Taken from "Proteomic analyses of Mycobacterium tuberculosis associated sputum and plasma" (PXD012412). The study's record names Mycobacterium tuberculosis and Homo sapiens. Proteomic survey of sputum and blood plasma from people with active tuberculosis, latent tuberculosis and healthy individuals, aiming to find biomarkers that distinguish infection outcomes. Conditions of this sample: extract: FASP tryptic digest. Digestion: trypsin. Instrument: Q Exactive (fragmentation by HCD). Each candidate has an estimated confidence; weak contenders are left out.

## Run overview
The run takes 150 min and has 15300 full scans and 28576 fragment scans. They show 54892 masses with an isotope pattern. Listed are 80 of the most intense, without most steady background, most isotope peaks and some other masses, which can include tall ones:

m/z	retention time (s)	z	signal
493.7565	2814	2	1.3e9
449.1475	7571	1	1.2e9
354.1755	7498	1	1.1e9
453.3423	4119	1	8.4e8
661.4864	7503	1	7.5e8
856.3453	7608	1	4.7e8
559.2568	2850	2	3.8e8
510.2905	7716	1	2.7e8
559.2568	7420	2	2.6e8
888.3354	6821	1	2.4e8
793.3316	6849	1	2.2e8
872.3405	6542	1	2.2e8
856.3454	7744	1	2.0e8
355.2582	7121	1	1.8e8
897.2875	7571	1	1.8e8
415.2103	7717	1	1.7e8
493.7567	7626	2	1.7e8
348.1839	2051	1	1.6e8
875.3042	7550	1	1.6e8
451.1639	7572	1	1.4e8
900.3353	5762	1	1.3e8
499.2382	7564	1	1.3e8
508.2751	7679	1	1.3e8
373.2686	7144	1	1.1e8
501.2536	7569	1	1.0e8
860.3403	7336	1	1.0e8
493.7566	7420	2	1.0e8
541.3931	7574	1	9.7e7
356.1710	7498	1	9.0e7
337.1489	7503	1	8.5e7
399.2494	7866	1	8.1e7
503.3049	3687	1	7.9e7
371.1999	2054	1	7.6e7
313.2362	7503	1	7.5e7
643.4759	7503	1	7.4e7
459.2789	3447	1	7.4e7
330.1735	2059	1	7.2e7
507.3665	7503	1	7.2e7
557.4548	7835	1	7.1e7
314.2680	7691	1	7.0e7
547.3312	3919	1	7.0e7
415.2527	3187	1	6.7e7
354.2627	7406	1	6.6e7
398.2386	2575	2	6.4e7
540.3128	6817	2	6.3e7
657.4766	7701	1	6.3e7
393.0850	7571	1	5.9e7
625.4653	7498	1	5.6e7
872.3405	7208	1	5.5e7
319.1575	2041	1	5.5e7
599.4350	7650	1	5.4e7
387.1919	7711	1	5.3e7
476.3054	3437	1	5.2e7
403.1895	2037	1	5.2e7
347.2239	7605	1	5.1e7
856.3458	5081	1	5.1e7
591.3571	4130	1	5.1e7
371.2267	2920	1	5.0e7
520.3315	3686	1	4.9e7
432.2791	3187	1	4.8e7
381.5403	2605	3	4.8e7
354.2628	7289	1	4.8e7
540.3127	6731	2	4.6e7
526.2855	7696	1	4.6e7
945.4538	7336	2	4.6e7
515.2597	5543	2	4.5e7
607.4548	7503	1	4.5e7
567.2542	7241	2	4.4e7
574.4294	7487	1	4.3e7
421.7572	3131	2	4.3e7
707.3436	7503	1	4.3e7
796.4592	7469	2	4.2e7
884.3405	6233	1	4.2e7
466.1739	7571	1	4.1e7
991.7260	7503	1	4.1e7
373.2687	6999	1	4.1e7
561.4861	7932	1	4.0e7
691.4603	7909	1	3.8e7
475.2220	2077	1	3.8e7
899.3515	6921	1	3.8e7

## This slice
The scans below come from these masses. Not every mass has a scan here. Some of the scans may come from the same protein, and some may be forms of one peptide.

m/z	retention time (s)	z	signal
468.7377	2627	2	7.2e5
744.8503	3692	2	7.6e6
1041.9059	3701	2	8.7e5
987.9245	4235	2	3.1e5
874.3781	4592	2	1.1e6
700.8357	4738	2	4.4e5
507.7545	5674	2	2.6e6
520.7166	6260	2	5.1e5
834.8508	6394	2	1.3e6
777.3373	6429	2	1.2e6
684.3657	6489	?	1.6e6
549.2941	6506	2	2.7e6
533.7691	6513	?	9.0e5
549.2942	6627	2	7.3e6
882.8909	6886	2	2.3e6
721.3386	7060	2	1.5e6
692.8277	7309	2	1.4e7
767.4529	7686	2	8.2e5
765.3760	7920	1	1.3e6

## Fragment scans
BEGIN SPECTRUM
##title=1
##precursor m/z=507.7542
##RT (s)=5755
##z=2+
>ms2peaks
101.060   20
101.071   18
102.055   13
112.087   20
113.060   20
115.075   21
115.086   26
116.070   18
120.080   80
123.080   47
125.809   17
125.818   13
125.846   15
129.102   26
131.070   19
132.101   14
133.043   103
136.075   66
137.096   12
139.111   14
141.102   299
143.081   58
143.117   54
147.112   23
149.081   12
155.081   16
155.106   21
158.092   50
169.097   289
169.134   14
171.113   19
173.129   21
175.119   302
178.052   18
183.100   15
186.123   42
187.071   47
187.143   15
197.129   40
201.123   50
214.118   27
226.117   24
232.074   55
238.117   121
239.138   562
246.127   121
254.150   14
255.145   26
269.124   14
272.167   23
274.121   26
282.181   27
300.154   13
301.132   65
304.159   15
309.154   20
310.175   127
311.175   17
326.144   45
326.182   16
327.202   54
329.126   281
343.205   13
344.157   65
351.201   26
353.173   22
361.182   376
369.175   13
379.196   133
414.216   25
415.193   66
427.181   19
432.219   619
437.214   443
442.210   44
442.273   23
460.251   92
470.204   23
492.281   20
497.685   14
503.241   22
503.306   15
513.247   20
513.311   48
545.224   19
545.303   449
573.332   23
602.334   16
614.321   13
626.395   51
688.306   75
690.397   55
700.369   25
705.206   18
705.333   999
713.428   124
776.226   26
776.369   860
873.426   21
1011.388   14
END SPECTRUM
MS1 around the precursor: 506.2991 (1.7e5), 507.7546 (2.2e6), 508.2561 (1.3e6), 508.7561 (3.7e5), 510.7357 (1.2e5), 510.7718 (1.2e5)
Candidate: [Formyl]-IPAC[Carbamidomethyl]IAGER 0.90
Peak assignments: {"immonium E": 102.06, "immonium R-NH3": 112.09, "immonium C(cam)": 133.04, "int PA-CO": 141.10, "y1-NH3": 158.09, "int PA": 169.10, "y1": 175.12, "int GE": 187.07, "int AC[Carbamidomethyl]": 232.07, "b2": 239.14, "int C[Carbamidomethyl]I-CO": 246.13, "int C[Carbamidomethyl]I": 274.12, "a3": 282.18, "y2": 304.16, "b3": 310.18, "int PAC[Carbamidomethyl]": 329.13, "y3-NH3": 344.16, "y6++": 353.17, "y3": 361.18, "y4-NH3": 415.19, "y4": 432.22, "y8++": 437.21, "a4": 442.21, "b4": 470.20, "int PAC[Carbamidomethyl]IA": 513.25, "y5": 545.30, "y6-NH3": 688.31, "y6": 705.33, "y7": 776.37, "y8": 873.43}

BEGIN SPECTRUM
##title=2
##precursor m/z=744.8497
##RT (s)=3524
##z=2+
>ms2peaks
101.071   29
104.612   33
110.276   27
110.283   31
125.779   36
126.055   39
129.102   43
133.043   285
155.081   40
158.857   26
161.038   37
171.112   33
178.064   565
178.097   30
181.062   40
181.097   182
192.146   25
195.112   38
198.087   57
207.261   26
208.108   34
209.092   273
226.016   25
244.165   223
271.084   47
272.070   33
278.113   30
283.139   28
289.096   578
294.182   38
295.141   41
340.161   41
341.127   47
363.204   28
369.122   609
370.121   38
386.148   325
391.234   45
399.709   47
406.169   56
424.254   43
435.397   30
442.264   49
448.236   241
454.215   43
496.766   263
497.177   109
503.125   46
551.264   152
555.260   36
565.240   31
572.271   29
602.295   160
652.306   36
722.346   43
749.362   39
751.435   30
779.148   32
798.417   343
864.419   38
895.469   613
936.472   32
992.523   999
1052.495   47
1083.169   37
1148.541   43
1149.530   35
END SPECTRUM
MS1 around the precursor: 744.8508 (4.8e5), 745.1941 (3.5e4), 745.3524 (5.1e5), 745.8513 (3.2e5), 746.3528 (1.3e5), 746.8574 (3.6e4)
Candidate: [Gln->pyro-Glu]-QPC[Carbamidomethyl]QPPPVC[Carbamidomethyl]PTPK 0.99
Peak assignments: {"immonium Q": 101.07, "y1-H2O": 129.10, "immonium C(cam)": 133.04, "a2": 181.10, "int PP": 195.11, "b2": 209.09, "y2": 244.17, "int C[Carbamidomethyl]Q": 289.10, "int PPV": 294.18, "a3": 341.13, "b3": 369.12, "int PC[Carbamidomethyl]Q": 386.15, "int PPPV": 391.23, "y7++": 399.71, "y4-H2O": 424.25, "y4": 442.26, "y8++": 448.24, "y9++": 496.77, "b4": 497.18, "int PPPVC[Carbamidomethyl]": 551.26, "int PVC[Carbamidomethyl]PT": 555.26, "y5": 602.30, "y7": 798.42, "y8": 895.47, "y9": 992.52}

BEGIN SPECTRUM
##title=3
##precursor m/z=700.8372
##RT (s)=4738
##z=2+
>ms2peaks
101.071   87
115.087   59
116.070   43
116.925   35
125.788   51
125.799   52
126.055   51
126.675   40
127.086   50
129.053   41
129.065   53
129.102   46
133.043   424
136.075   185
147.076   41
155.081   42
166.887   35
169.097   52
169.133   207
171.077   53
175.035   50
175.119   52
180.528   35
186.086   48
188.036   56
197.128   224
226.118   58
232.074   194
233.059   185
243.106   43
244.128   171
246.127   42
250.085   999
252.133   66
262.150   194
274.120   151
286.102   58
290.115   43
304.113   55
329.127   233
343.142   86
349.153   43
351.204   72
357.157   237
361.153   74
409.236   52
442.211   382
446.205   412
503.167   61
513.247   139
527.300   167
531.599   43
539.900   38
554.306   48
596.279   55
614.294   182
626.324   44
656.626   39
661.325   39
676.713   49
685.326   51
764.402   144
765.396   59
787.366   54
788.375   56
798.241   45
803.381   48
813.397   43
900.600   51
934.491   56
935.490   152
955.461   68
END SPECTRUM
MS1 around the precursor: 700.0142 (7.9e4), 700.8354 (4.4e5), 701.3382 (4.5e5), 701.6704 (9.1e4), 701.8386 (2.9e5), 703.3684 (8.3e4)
Candidate: LSC[Carbamidomethyl]IGGQAPAPVC[Carbamidomethyl]A 0.99
Peak assignments: {"immonium Q": 101.07, "immonium C(cam)": 133.04, "y2-H2O": 232.07, "int GGQ": 243.11, "y2": 250.09, "b3-H2O": 343.14, "y3": 349.15, "int PVC[Carbamidomethyl]": 357.16, "b3": 361.15, "y4": 446.21, "b5-H2O": 513.25, "y6": 614.29, "y7": 685.33, "b8": 787.37, "y8": 813.40, "b10": 955.46}

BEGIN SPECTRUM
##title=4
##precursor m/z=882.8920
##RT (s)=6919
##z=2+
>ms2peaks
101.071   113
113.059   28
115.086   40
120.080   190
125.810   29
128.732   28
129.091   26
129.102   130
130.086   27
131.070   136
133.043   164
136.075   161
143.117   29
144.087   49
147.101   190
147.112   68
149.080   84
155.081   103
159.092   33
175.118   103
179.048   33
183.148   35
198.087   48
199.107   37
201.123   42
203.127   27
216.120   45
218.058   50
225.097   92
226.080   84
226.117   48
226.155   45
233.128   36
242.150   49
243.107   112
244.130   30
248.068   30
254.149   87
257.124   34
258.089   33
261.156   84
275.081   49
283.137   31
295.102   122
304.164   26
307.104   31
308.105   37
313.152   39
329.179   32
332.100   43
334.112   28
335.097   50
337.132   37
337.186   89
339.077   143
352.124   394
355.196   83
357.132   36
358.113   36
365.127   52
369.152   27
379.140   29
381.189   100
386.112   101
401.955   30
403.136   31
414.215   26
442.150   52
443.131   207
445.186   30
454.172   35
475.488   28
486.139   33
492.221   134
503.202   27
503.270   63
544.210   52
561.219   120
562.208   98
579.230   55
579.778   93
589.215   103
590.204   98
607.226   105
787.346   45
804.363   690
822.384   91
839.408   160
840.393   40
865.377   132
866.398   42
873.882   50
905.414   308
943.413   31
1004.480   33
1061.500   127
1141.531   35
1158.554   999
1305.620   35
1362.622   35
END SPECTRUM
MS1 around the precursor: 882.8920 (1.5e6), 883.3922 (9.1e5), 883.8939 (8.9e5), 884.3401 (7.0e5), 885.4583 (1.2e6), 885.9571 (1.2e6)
Candidate: QNC[Carbamidomethyl]GFPGVTPSQC[Carbamidomethyl]ANK 0.99
Peak assignments: {"a1": 101.07, "immonium F": 120.08, "y1-H2O": 129.10, "y1-NH3": 130.09, "immonium C(cam)": 133.04, "y1": 147.11, "int PG": 155.08, "int TP": 199.11, "int VT": 201.12, "int C[Carbamidomethyl]G": 218.06, "b2-H2O": 225.10, "b2-NH3": 226.08, "b2": 243.11, "y2-NH3": 244.13, "int PGV": 254.15, "y2": 261.16, "int NC[Carbamidomethyl]": 275.08, "int PSQ": 313.15, "int NC[Carbamidomethyl]G": 332.10, "int PGVT": 355.20, "int C[Carbamidomethyl]GF": 365.13, "b3-NH3": 386.11, "b3": 403.14, "b4-H2O": 442.15, "b4-NH3": 443.13, "y4": 492.22, "a5": 579.23, "y11++": 579.78, "b5-H2O": 589.22, "b5-NH3": 590.20, "b5": 607.23, "y7-NH3": 787.35, "y7": 804.36, "precursor-H2O++": 873.88, "y8": 905.41, "b9-H2O": 943.41, "y9": 1004.48, "y10": 1061.50, "y11-NH3": 1141.53, "y11": 1158.55, "y12": 1305.62, "y13": 1362.62}

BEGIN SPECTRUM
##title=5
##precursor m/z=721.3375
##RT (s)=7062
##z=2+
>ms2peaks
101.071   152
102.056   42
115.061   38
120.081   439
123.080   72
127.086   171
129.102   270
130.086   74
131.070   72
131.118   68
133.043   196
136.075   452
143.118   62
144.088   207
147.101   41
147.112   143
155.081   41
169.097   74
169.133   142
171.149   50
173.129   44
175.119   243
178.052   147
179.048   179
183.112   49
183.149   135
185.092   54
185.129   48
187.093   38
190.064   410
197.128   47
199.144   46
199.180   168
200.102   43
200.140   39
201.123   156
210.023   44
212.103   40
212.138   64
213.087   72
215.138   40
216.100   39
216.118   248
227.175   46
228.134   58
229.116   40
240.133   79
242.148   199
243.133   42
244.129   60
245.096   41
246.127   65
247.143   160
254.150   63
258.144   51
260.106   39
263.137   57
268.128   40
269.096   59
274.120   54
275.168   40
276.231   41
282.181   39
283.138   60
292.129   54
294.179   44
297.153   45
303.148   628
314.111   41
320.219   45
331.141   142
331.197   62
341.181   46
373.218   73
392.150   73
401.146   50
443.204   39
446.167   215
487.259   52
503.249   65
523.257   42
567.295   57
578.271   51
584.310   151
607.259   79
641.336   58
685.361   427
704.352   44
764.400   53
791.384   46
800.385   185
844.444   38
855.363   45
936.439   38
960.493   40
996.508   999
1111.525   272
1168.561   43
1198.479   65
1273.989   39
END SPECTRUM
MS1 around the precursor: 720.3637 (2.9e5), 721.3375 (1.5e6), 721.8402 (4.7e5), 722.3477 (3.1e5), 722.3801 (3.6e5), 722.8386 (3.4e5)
Candidate: [Carbamidomethyl]-C[Carbamidomethyl]LDPVDTPNPTR 0.70 or something unlisted 0.30
Peak assignments: {"immonium C(cam)": 133.04, "y1": 175.12, "a1": 190.06, "a2": 303.15, "b2": 331.14, "y3": 373.22, "b3": 446.17, "y4": 487.26, "y5-NH3": 567.30, "y5": 584.31, "y6": 685.36, "y7": 800.39, "y9": 996.51, "y10": 1111.53}

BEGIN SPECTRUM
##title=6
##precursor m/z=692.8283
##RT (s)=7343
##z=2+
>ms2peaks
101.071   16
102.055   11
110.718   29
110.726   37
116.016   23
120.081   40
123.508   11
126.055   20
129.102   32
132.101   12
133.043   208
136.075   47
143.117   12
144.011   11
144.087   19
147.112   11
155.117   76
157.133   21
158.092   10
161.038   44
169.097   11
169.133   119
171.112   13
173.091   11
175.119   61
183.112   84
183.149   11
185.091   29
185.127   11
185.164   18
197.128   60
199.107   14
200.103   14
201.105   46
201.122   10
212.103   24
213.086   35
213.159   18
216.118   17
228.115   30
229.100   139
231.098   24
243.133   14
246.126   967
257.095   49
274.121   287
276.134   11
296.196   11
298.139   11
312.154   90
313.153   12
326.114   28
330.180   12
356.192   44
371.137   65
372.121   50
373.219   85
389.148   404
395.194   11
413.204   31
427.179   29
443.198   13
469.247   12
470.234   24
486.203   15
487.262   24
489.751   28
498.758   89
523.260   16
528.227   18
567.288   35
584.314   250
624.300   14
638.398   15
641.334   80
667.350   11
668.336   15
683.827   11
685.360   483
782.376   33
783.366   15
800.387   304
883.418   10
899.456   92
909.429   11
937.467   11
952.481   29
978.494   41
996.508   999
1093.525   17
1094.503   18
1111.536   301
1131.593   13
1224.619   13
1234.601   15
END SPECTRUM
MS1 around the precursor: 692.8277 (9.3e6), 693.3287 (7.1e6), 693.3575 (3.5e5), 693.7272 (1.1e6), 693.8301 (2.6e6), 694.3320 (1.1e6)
Candidate: C[Carbamidomethyl]LDPVDTPNPTR 0.99
Peak assignments: {"a1": 133.04, "y1-NH3": 158.09, "int PV-CO": 169.13, "int TP-CO": 171.11, "y1": 175.12, "int DP-CO": 185.09, "int PV": 197.13, "int TP": 199.11, "int PN": 212.10, "int DP": 213.09, "a2": 246.13, "b2": 274.12, "int DPV": 312.15, "y3-NH3": 356.19, "b3-H2O": 371.14, "y3": 373.22, "b3": 389.15, "int PVDT": 413.20, "int DPVD": 427.18, "y4-H2O": 469.25, "y4-NH3": 470.23, "b4": 486.20, "y4": 487.26, "y9-H2O++": 489.75, "y9++": 498.76, "y5-NH3": 567.29, "y5": 584.31, "int PVDTPN": 624.30, "y6-H2O": 667.35, "y6-NH3": 668.34, "precursor-H2O++": 683.83, "y6": 685.36, "y7-H2O": 782.38, "y7-NH3": 783.37, "y7": 800.39, "y8": 899.46, "y9-H2O": 978.49, "y9": 996.51, "y10-H2O": 1093.53, "y10-NH3": 1094.50, "y10": 1111.54, "y11": 1224.62}

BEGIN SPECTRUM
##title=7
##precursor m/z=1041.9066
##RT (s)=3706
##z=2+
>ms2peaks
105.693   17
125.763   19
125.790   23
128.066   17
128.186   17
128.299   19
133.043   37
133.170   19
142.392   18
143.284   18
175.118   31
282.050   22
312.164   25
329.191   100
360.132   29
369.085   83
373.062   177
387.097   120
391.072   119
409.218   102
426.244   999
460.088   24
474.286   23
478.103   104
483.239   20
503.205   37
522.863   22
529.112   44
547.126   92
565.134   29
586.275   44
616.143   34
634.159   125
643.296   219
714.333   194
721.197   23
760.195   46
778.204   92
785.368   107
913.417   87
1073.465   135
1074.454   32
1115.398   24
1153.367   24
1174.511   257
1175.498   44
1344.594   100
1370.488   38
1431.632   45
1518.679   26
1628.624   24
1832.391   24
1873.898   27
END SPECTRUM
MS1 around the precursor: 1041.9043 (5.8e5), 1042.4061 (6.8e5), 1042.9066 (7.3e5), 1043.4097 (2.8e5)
Candidate: C[Pyro-carbamidomethyl]SC[Carbamidomethyl]SSSSGLTC[Carbamidomethyl]QAAGC[Carbamidomethyl]PPGR 0.75 or something unlisted 0.25
Peak assignments: {"immonium C(cam)": 133.04, "y1": 175.12, "y3-NH3": 312.16, "y3": 329.19, "int C[Carbamidomethyl]QA": 360.13, "b3-H2O": 373.06, "b3": 391.07, "y4-NH3": 409.22, "y4": 426.24, "b4-H2O": 460.09, "b4": 478.10, "b5-H2O": 547.13, "b5": 565.13, "y5": 586.28, "b6-H2O": 634.16, "y6": 643.30, "y7": 714.33, "b7-H2O": 721.20, "b8-H2O": 778.20, "y8": 785.37, "y9": 913.42, "y10": 1073.47, "y11": 1174.51, "y13": 1344.59, "y14": 1431.63, "y15": 1518.68}

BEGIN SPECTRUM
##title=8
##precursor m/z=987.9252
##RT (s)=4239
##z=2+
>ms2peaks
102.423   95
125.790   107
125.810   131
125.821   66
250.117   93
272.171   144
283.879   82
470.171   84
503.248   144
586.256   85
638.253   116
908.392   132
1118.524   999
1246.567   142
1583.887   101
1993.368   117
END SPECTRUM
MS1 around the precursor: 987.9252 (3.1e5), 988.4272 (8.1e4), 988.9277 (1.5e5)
Candidate: [Gln->pyro-Glu]-QC[Carbamidomethyl]PTC[Carbamidomethyl]VQPLGTC[Carbamidomethyl]SSGSPR 0.90
Peak assignments: {"y2": 272.17, "b4": 470.17, "y5": 503.25, "y9": 908.39, "y11": 1118.52, "y12": 1246.57}

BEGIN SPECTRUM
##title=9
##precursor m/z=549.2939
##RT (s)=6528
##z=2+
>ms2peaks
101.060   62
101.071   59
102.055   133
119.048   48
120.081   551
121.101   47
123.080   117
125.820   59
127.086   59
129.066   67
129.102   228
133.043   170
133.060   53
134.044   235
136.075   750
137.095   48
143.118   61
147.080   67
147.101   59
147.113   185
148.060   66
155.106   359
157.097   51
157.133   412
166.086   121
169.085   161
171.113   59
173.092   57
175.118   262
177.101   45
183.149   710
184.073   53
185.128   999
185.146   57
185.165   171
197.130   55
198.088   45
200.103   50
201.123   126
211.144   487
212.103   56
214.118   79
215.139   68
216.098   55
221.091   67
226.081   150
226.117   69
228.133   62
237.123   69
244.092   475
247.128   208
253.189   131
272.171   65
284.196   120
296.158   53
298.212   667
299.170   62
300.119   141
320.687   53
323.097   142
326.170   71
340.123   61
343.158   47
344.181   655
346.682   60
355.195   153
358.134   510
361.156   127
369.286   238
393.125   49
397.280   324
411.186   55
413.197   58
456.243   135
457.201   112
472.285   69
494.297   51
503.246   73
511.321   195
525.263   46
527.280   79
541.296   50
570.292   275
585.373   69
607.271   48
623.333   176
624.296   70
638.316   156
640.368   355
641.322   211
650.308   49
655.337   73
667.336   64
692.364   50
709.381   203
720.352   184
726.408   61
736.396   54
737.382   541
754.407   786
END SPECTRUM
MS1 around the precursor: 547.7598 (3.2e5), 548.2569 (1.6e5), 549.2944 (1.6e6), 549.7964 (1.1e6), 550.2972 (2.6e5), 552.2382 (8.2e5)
Candidate: VGAENVAIVEP 0.95
Peak assignments: {"immonium E": 102.06, "a2": 129.10, "b2": 157.10, "b3": 228.13, "y3-H2O": 326.17, "y3": 344.18, "b6": 570.29, "b7-NH3": 624.30, "b7": 641.32, "a8": 726.41, "b8-H2O": 736.40, "b8-NH3": 737.38, "b8": 754.41}

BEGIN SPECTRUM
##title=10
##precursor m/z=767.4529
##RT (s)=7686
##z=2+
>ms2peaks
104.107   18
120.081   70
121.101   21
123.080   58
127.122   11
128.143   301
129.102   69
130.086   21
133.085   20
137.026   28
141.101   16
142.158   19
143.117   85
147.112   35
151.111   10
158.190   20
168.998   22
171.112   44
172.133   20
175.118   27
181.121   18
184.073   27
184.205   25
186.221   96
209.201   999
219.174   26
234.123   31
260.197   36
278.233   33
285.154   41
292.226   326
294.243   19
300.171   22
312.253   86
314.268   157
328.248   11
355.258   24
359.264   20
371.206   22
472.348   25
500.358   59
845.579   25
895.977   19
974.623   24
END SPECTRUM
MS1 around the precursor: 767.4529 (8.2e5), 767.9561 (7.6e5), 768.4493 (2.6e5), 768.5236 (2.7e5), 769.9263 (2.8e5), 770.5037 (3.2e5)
Candidate: AVNFQEFLILVIK 0.90
Peak assignments: {"immonium F": 120.08, "y1-H2O": 129.10, "y1-NH3": 130.09, "a2": 143.12, "y1": 147.11, "b2": 171.11, "y2": 260.20, "b3": 285.15, "y3": 359.26, "y4": 472.35, "y7": 845.58, "y8": 974.62}

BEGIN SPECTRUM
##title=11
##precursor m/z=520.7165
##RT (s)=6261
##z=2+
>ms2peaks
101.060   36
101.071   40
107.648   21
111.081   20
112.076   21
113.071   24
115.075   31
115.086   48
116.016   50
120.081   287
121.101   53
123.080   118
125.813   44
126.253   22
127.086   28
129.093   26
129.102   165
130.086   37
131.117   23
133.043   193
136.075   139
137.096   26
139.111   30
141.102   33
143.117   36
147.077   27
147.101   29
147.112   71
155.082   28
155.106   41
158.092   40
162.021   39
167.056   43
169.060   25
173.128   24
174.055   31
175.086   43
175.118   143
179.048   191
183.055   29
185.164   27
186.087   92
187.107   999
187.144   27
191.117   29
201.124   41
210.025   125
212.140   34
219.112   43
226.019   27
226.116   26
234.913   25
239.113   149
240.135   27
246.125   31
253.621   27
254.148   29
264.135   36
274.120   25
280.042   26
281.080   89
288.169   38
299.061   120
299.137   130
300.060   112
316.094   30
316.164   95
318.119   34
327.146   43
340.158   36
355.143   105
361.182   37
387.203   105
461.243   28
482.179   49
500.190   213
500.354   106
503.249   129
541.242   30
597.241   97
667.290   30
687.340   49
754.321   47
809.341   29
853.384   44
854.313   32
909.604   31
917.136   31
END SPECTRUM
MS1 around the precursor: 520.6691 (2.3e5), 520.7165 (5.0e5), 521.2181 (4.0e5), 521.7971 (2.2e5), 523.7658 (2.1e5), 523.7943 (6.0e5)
Candidate: THTC[Carbamidomethyl]PPC[Carbamidomethyl]PA 0.95
Peak assignments: {"immonium C(cam)": 133.04, "y2": 187.11, "b2": 239.11, "b3": 340.16, "int C[Carbamidomethyl]PP": 355.14, "b4-H2O": 482.18, "b4": 500.19, "y5": 541.24, "b5": 597.24, "b7": 854.31}

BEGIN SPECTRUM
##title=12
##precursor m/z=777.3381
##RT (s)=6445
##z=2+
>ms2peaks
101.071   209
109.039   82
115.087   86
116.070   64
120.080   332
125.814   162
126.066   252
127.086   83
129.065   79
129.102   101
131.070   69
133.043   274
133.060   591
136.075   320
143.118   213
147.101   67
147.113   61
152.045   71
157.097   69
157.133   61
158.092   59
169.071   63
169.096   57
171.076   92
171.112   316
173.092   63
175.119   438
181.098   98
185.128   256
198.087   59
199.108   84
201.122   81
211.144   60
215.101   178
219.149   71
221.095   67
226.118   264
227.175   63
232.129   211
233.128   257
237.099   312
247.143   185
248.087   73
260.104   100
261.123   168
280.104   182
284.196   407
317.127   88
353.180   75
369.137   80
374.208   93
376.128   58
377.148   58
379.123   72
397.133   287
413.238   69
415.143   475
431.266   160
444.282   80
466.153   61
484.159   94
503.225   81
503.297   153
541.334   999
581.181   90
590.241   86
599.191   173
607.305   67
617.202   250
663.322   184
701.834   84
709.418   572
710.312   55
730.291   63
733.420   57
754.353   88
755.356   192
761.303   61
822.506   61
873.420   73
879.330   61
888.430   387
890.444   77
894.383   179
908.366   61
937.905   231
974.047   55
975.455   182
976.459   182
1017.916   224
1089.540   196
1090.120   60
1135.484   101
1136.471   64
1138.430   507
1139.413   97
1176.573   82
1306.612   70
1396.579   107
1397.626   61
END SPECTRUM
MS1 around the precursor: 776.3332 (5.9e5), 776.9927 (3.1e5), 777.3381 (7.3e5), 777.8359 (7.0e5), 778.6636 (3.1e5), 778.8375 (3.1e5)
Candidate: VC[Carbamidomethyl]GLC[Carbamidomethyl]GNFDDIAVN 0.90
Peak assignments: {"immonium F": 120.08, "immonium C(cam)": 133.04, "y1": 133.06, "y2-NH3": 215.10, "y2": 232.13, "b2": 260.10, "b3": 317.13, "b5": 590.24, "b7": 761.30, "b8": 908.37, "b10": 1138.43}

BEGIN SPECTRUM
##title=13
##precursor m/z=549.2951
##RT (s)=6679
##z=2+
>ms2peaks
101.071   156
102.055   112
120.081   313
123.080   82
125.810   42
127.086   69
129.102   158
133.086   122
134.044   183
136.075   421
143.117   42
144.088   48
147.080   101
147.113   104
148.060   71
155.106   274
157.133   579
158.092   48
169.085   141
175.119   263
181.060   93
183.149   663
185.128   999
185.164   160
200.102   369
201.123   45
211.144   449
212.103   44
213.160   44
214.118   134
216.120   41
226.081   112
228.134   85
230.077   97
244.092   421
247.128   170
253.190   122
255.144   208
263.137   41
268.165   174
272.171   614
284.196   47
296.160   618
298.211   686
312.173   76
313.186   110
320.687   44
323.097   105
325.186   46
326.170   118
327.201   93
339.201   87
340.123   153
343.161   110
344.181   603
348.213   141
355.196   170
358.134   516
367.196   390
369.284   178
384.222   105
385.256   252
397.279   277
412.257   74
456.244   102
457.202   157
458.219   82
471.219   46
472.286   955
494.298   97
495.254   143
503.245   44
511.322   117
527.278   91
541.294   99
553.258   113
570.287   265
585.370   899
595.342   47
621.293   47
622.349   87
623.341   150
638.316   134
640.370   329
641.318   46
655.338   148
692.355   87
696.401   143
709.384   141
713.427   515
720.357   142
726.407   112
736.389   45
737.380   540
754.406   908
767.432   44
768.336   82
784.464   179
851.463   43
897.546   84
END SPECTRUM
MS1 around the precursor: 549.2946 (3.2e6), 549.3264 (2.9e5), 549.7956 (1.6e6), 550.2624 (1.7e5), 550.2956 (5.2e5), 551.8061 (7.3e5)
Same precursor as scan 9, but 3 min later. Recurring here: scan 9's b3, b6, b7, b8 and y3.
Candidate: VGAENVAIVEP 0.60 or something unlisted 0.40
Peak assignments: {"immonium E": 102.06, "a2": 129.10, "b3": 228.13, "y3-H2O": 326.17, "y3": 344.18, "b5": 471.22, "b6-NH3": 553.26, "b6": 570.29, "b7": 641.32, "b8-NH3": 737.38, "b8": 754.41}

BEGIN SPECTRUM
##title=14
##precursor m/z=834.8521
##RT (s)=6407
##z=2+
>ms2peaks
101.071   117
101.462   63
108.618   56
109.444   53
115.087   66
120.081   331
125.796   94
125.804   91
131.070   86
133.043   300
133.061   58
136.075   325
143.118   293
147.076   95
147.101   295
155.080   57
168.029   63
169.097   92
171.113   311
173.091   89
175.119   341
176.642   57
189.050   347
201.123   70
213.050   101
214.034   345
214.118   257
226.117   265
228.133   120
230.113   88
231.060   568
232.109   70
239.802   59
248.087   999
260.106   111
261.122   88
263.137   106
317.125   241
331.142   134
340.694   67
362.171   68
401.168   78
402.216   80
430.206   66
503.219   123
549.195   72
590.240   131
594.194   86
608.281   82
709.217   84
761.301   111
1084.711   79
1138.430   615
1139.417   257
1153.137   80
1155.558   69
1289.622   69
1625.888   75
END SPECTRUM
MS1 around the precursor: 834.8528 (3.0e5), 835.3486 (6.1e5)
Relative to scan 12, the neutral mass is about 115.03 Da heavier. Recurring here: that scan's b2, b3, b5, b7 and b10. Moved by the same mass: that scan's y1 to 248.09 (y2 here).
Candidate: VC[Carbamidomethyl]GLC[Carbamidomethyl]GNFDDIAVND 0.99
Peak assignments: {"immonium F": 120.08, "immonium C(cam)": 133.04, "y2-NH3": 231.06, "a2": 232.11, "y2": 248.09, "b2": 260.11, "b3": 317.13, "int C[Carbamidomethyl]GL": 331.14, "y4-NH3": 401.17, "a4": 402.22, "b4": 430.21, "b5": 590.24, "b7": 761.30, "b10": 1138.43}

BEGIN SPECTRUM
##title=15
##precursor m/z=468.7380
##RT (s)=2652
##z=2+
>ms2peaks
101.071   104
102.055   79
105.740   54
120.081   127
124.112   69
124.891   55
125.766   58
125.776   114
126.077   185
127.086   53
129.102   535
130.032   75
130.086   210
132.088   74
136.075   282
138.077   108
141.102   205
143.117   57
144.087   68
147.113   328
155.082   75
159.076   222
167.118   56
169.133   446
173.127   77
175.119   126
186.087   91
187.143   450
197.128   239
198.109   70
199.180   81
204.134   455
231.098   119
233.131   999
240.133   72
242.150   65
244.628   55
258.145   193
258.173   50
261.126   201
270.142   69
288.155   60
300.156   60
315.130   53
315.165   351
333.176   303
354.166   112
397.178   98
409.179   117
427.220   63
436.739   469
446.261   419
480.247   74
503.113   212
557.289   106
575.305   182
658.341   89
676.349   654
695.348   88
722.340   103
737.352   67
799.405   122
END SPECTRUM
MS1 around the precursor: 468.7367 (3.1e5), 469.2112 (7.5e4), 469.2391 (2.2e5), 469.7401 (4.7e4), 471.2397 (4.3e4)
Candidate: M[Oxidation]LTELE[Carbamidomethyl]K 0.75 or something unlisted 0.25
Peak assignments: {"immonium E": 102.06, "y1-H2O": 129.10, "y1-NH3": 130.09, "y1": 147.11, "b2-CH4SO": 197.13, "a2": 233.13, "b2": 261.13, "y4++": 288.16, "y2-H2O": 315.17, "y2": 333.18, "b4-CH4SO": 427.22, "precursor-CH4SO++": 436.74, "y3": 446.26, "y4-H2O": 557.29, "y4": 575.31, "y5-H2O": 658.34, "y5": 676.35}

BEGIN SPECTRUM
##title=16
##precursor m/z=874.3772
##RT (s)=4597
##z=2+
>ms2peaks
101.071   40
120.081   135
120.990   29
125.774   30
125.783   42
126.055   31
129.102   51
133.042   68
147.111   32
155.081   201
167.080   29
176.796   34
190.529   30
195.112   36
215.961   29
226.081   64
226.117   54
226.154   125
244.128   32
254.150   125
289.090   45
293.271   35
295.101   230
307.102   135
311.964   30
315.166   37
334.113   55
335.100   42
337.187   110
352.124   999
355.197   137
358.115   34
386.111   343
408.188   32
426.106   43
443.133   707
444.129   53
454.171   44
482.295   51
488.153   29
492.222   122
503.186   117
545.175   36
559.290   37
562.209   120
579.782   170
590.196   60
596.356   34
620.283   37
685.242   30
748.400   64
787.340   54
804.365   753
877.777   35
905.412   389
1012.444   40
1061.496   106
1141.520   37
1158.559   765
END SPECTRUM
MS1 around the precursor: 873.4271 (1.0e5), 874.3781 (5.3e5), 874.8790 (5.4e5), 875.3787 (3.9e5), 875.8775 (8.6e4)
Relative to scan 4, this peptide measures about 17.03 Da lighter. The peaks in common include that scan's y1, y4, y7, y8, y10, y11 and y11++. Moved by the same mass: that scan's b2 to 226.08, b3 to 386.11, b5 to 590.20.
Candidate: [Gln->pyro-Glu]-QNC[Carbamidomethyl]GFPGVTPSQC[Carbamidomethyl]ANK 0.99
Peak assignments: {"immonium Q": 101.07, "immonium F": 120.08, "y1-H2O": 129.10, "immonium C(cam)": 133.04, "y1": 147.11, "int PG": 155.08, "b2": 226.08, "y2-NH3": 244.13, "int PGV": 254.15, "y3-NH3": 315.17, "int PGVT": 355.20, "a3": 358.12, "b3": 386.11, "b4-NH3": 426.11, "b4": 443.13, "y4": 492.22, "a5": 562.21, "y11++": 579.78, "b5": 590.20, "y5": 620.28, "y7-NH3": 787.34, "y7": 804.37, "y8": 905.41, "y10": 1061.50, "y11-NH3": 1141.52, "y11": 1158.56}

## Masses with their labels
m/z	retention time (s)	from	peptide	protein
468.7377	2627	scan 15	M[Oxidation]LTELE[Carbamidomethyl]K (uncertain)	S100A8, if the peptide is right
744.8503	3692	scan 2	[Gln->pyro-Glu]-QPC[Carbamidomethyl]QPPPVC[Carbamidomethyl]PTPK	SPRR2A (or a close relative)
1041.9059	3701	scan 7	C[Pyro-carbamidomethyl]SC[Carbamidomethyl]SSSSGLTC[Carbamidomethyl]QAAGC[Carbamidomethyl]PPGR (uncertain)	FCGBP, if the peptide is right
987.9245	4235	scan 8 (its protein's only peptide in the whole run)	[Gln->pyro-Glu]-QC[Carbamidomethyl]PTC[Carbamidomethyl]VQPLGTC[Carbamidomethyl]SSGSPR	CD177 (rests on one peptide)
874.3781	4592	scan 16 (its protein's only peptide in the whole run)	[Gln->pyro-Glu]-QNC[Carbamidomethyl]GFPGVTPSQC[Carbamidomethyl]ANK	TFF1 (rests on one peptide)
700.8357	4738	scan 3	LSC[Carbamidomethyl]IGGQAPAPVC[Carbamidomethyl]A	MUC5AC
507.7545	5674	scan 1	[Formyl]-IPAC[Carbamidomethyl]IAGER	DEFA1 (or a close relative)
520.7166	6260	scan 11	THTC[Carbamidomethyl]PPC[Carbamidomethyl]PA	Immunoglobulin gamma-1 heavy chain (P0DOX5) (or a close relative)
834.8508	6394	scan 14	VC[Carbamidomethyl]GLC[Carbamidomethyl]GNFDDIAVND	MUC5AC
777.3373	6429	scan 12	VC[Carbamidomethyl]GLC[Carbamidomethyl]GNFDDIAVN	MUC5AC
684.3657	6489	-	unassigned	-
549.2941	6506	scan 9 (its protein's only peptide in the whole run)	VGAENVAIVEP	SQOR (rests on one peptide)
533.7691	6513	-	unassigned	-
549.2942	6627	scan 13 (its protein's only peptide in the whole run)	VGAENVAIVEP (uncertain)	SQOR, if the peptide is right (rests on one peptide)
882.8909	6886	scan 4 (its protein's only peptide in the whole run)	QNC[Carbamidomethyl]GFPGVTPSQC[Carbamidomethyl]ANK	TFF1 (rests on one peptide)
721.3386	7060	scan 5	[Carbamidomethyl]-C[Carbamidomethyl]LDPVDTPNPTR (uncertain)	SLPI, if the peptide is right
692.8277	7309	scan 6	C[Carbamidomethyl]LDPVDTPNPTR	SLPI
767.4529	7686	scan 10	AVNFQEFLILVIK	S100A8
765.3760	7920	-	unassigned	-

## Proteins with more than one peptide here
- Scans 3, 12 and 14: 3 peptides of Mucin-5AC (MUC5AC, P98088). These scans cover residues 790-803 and 1032-1046 of its 5654 residues.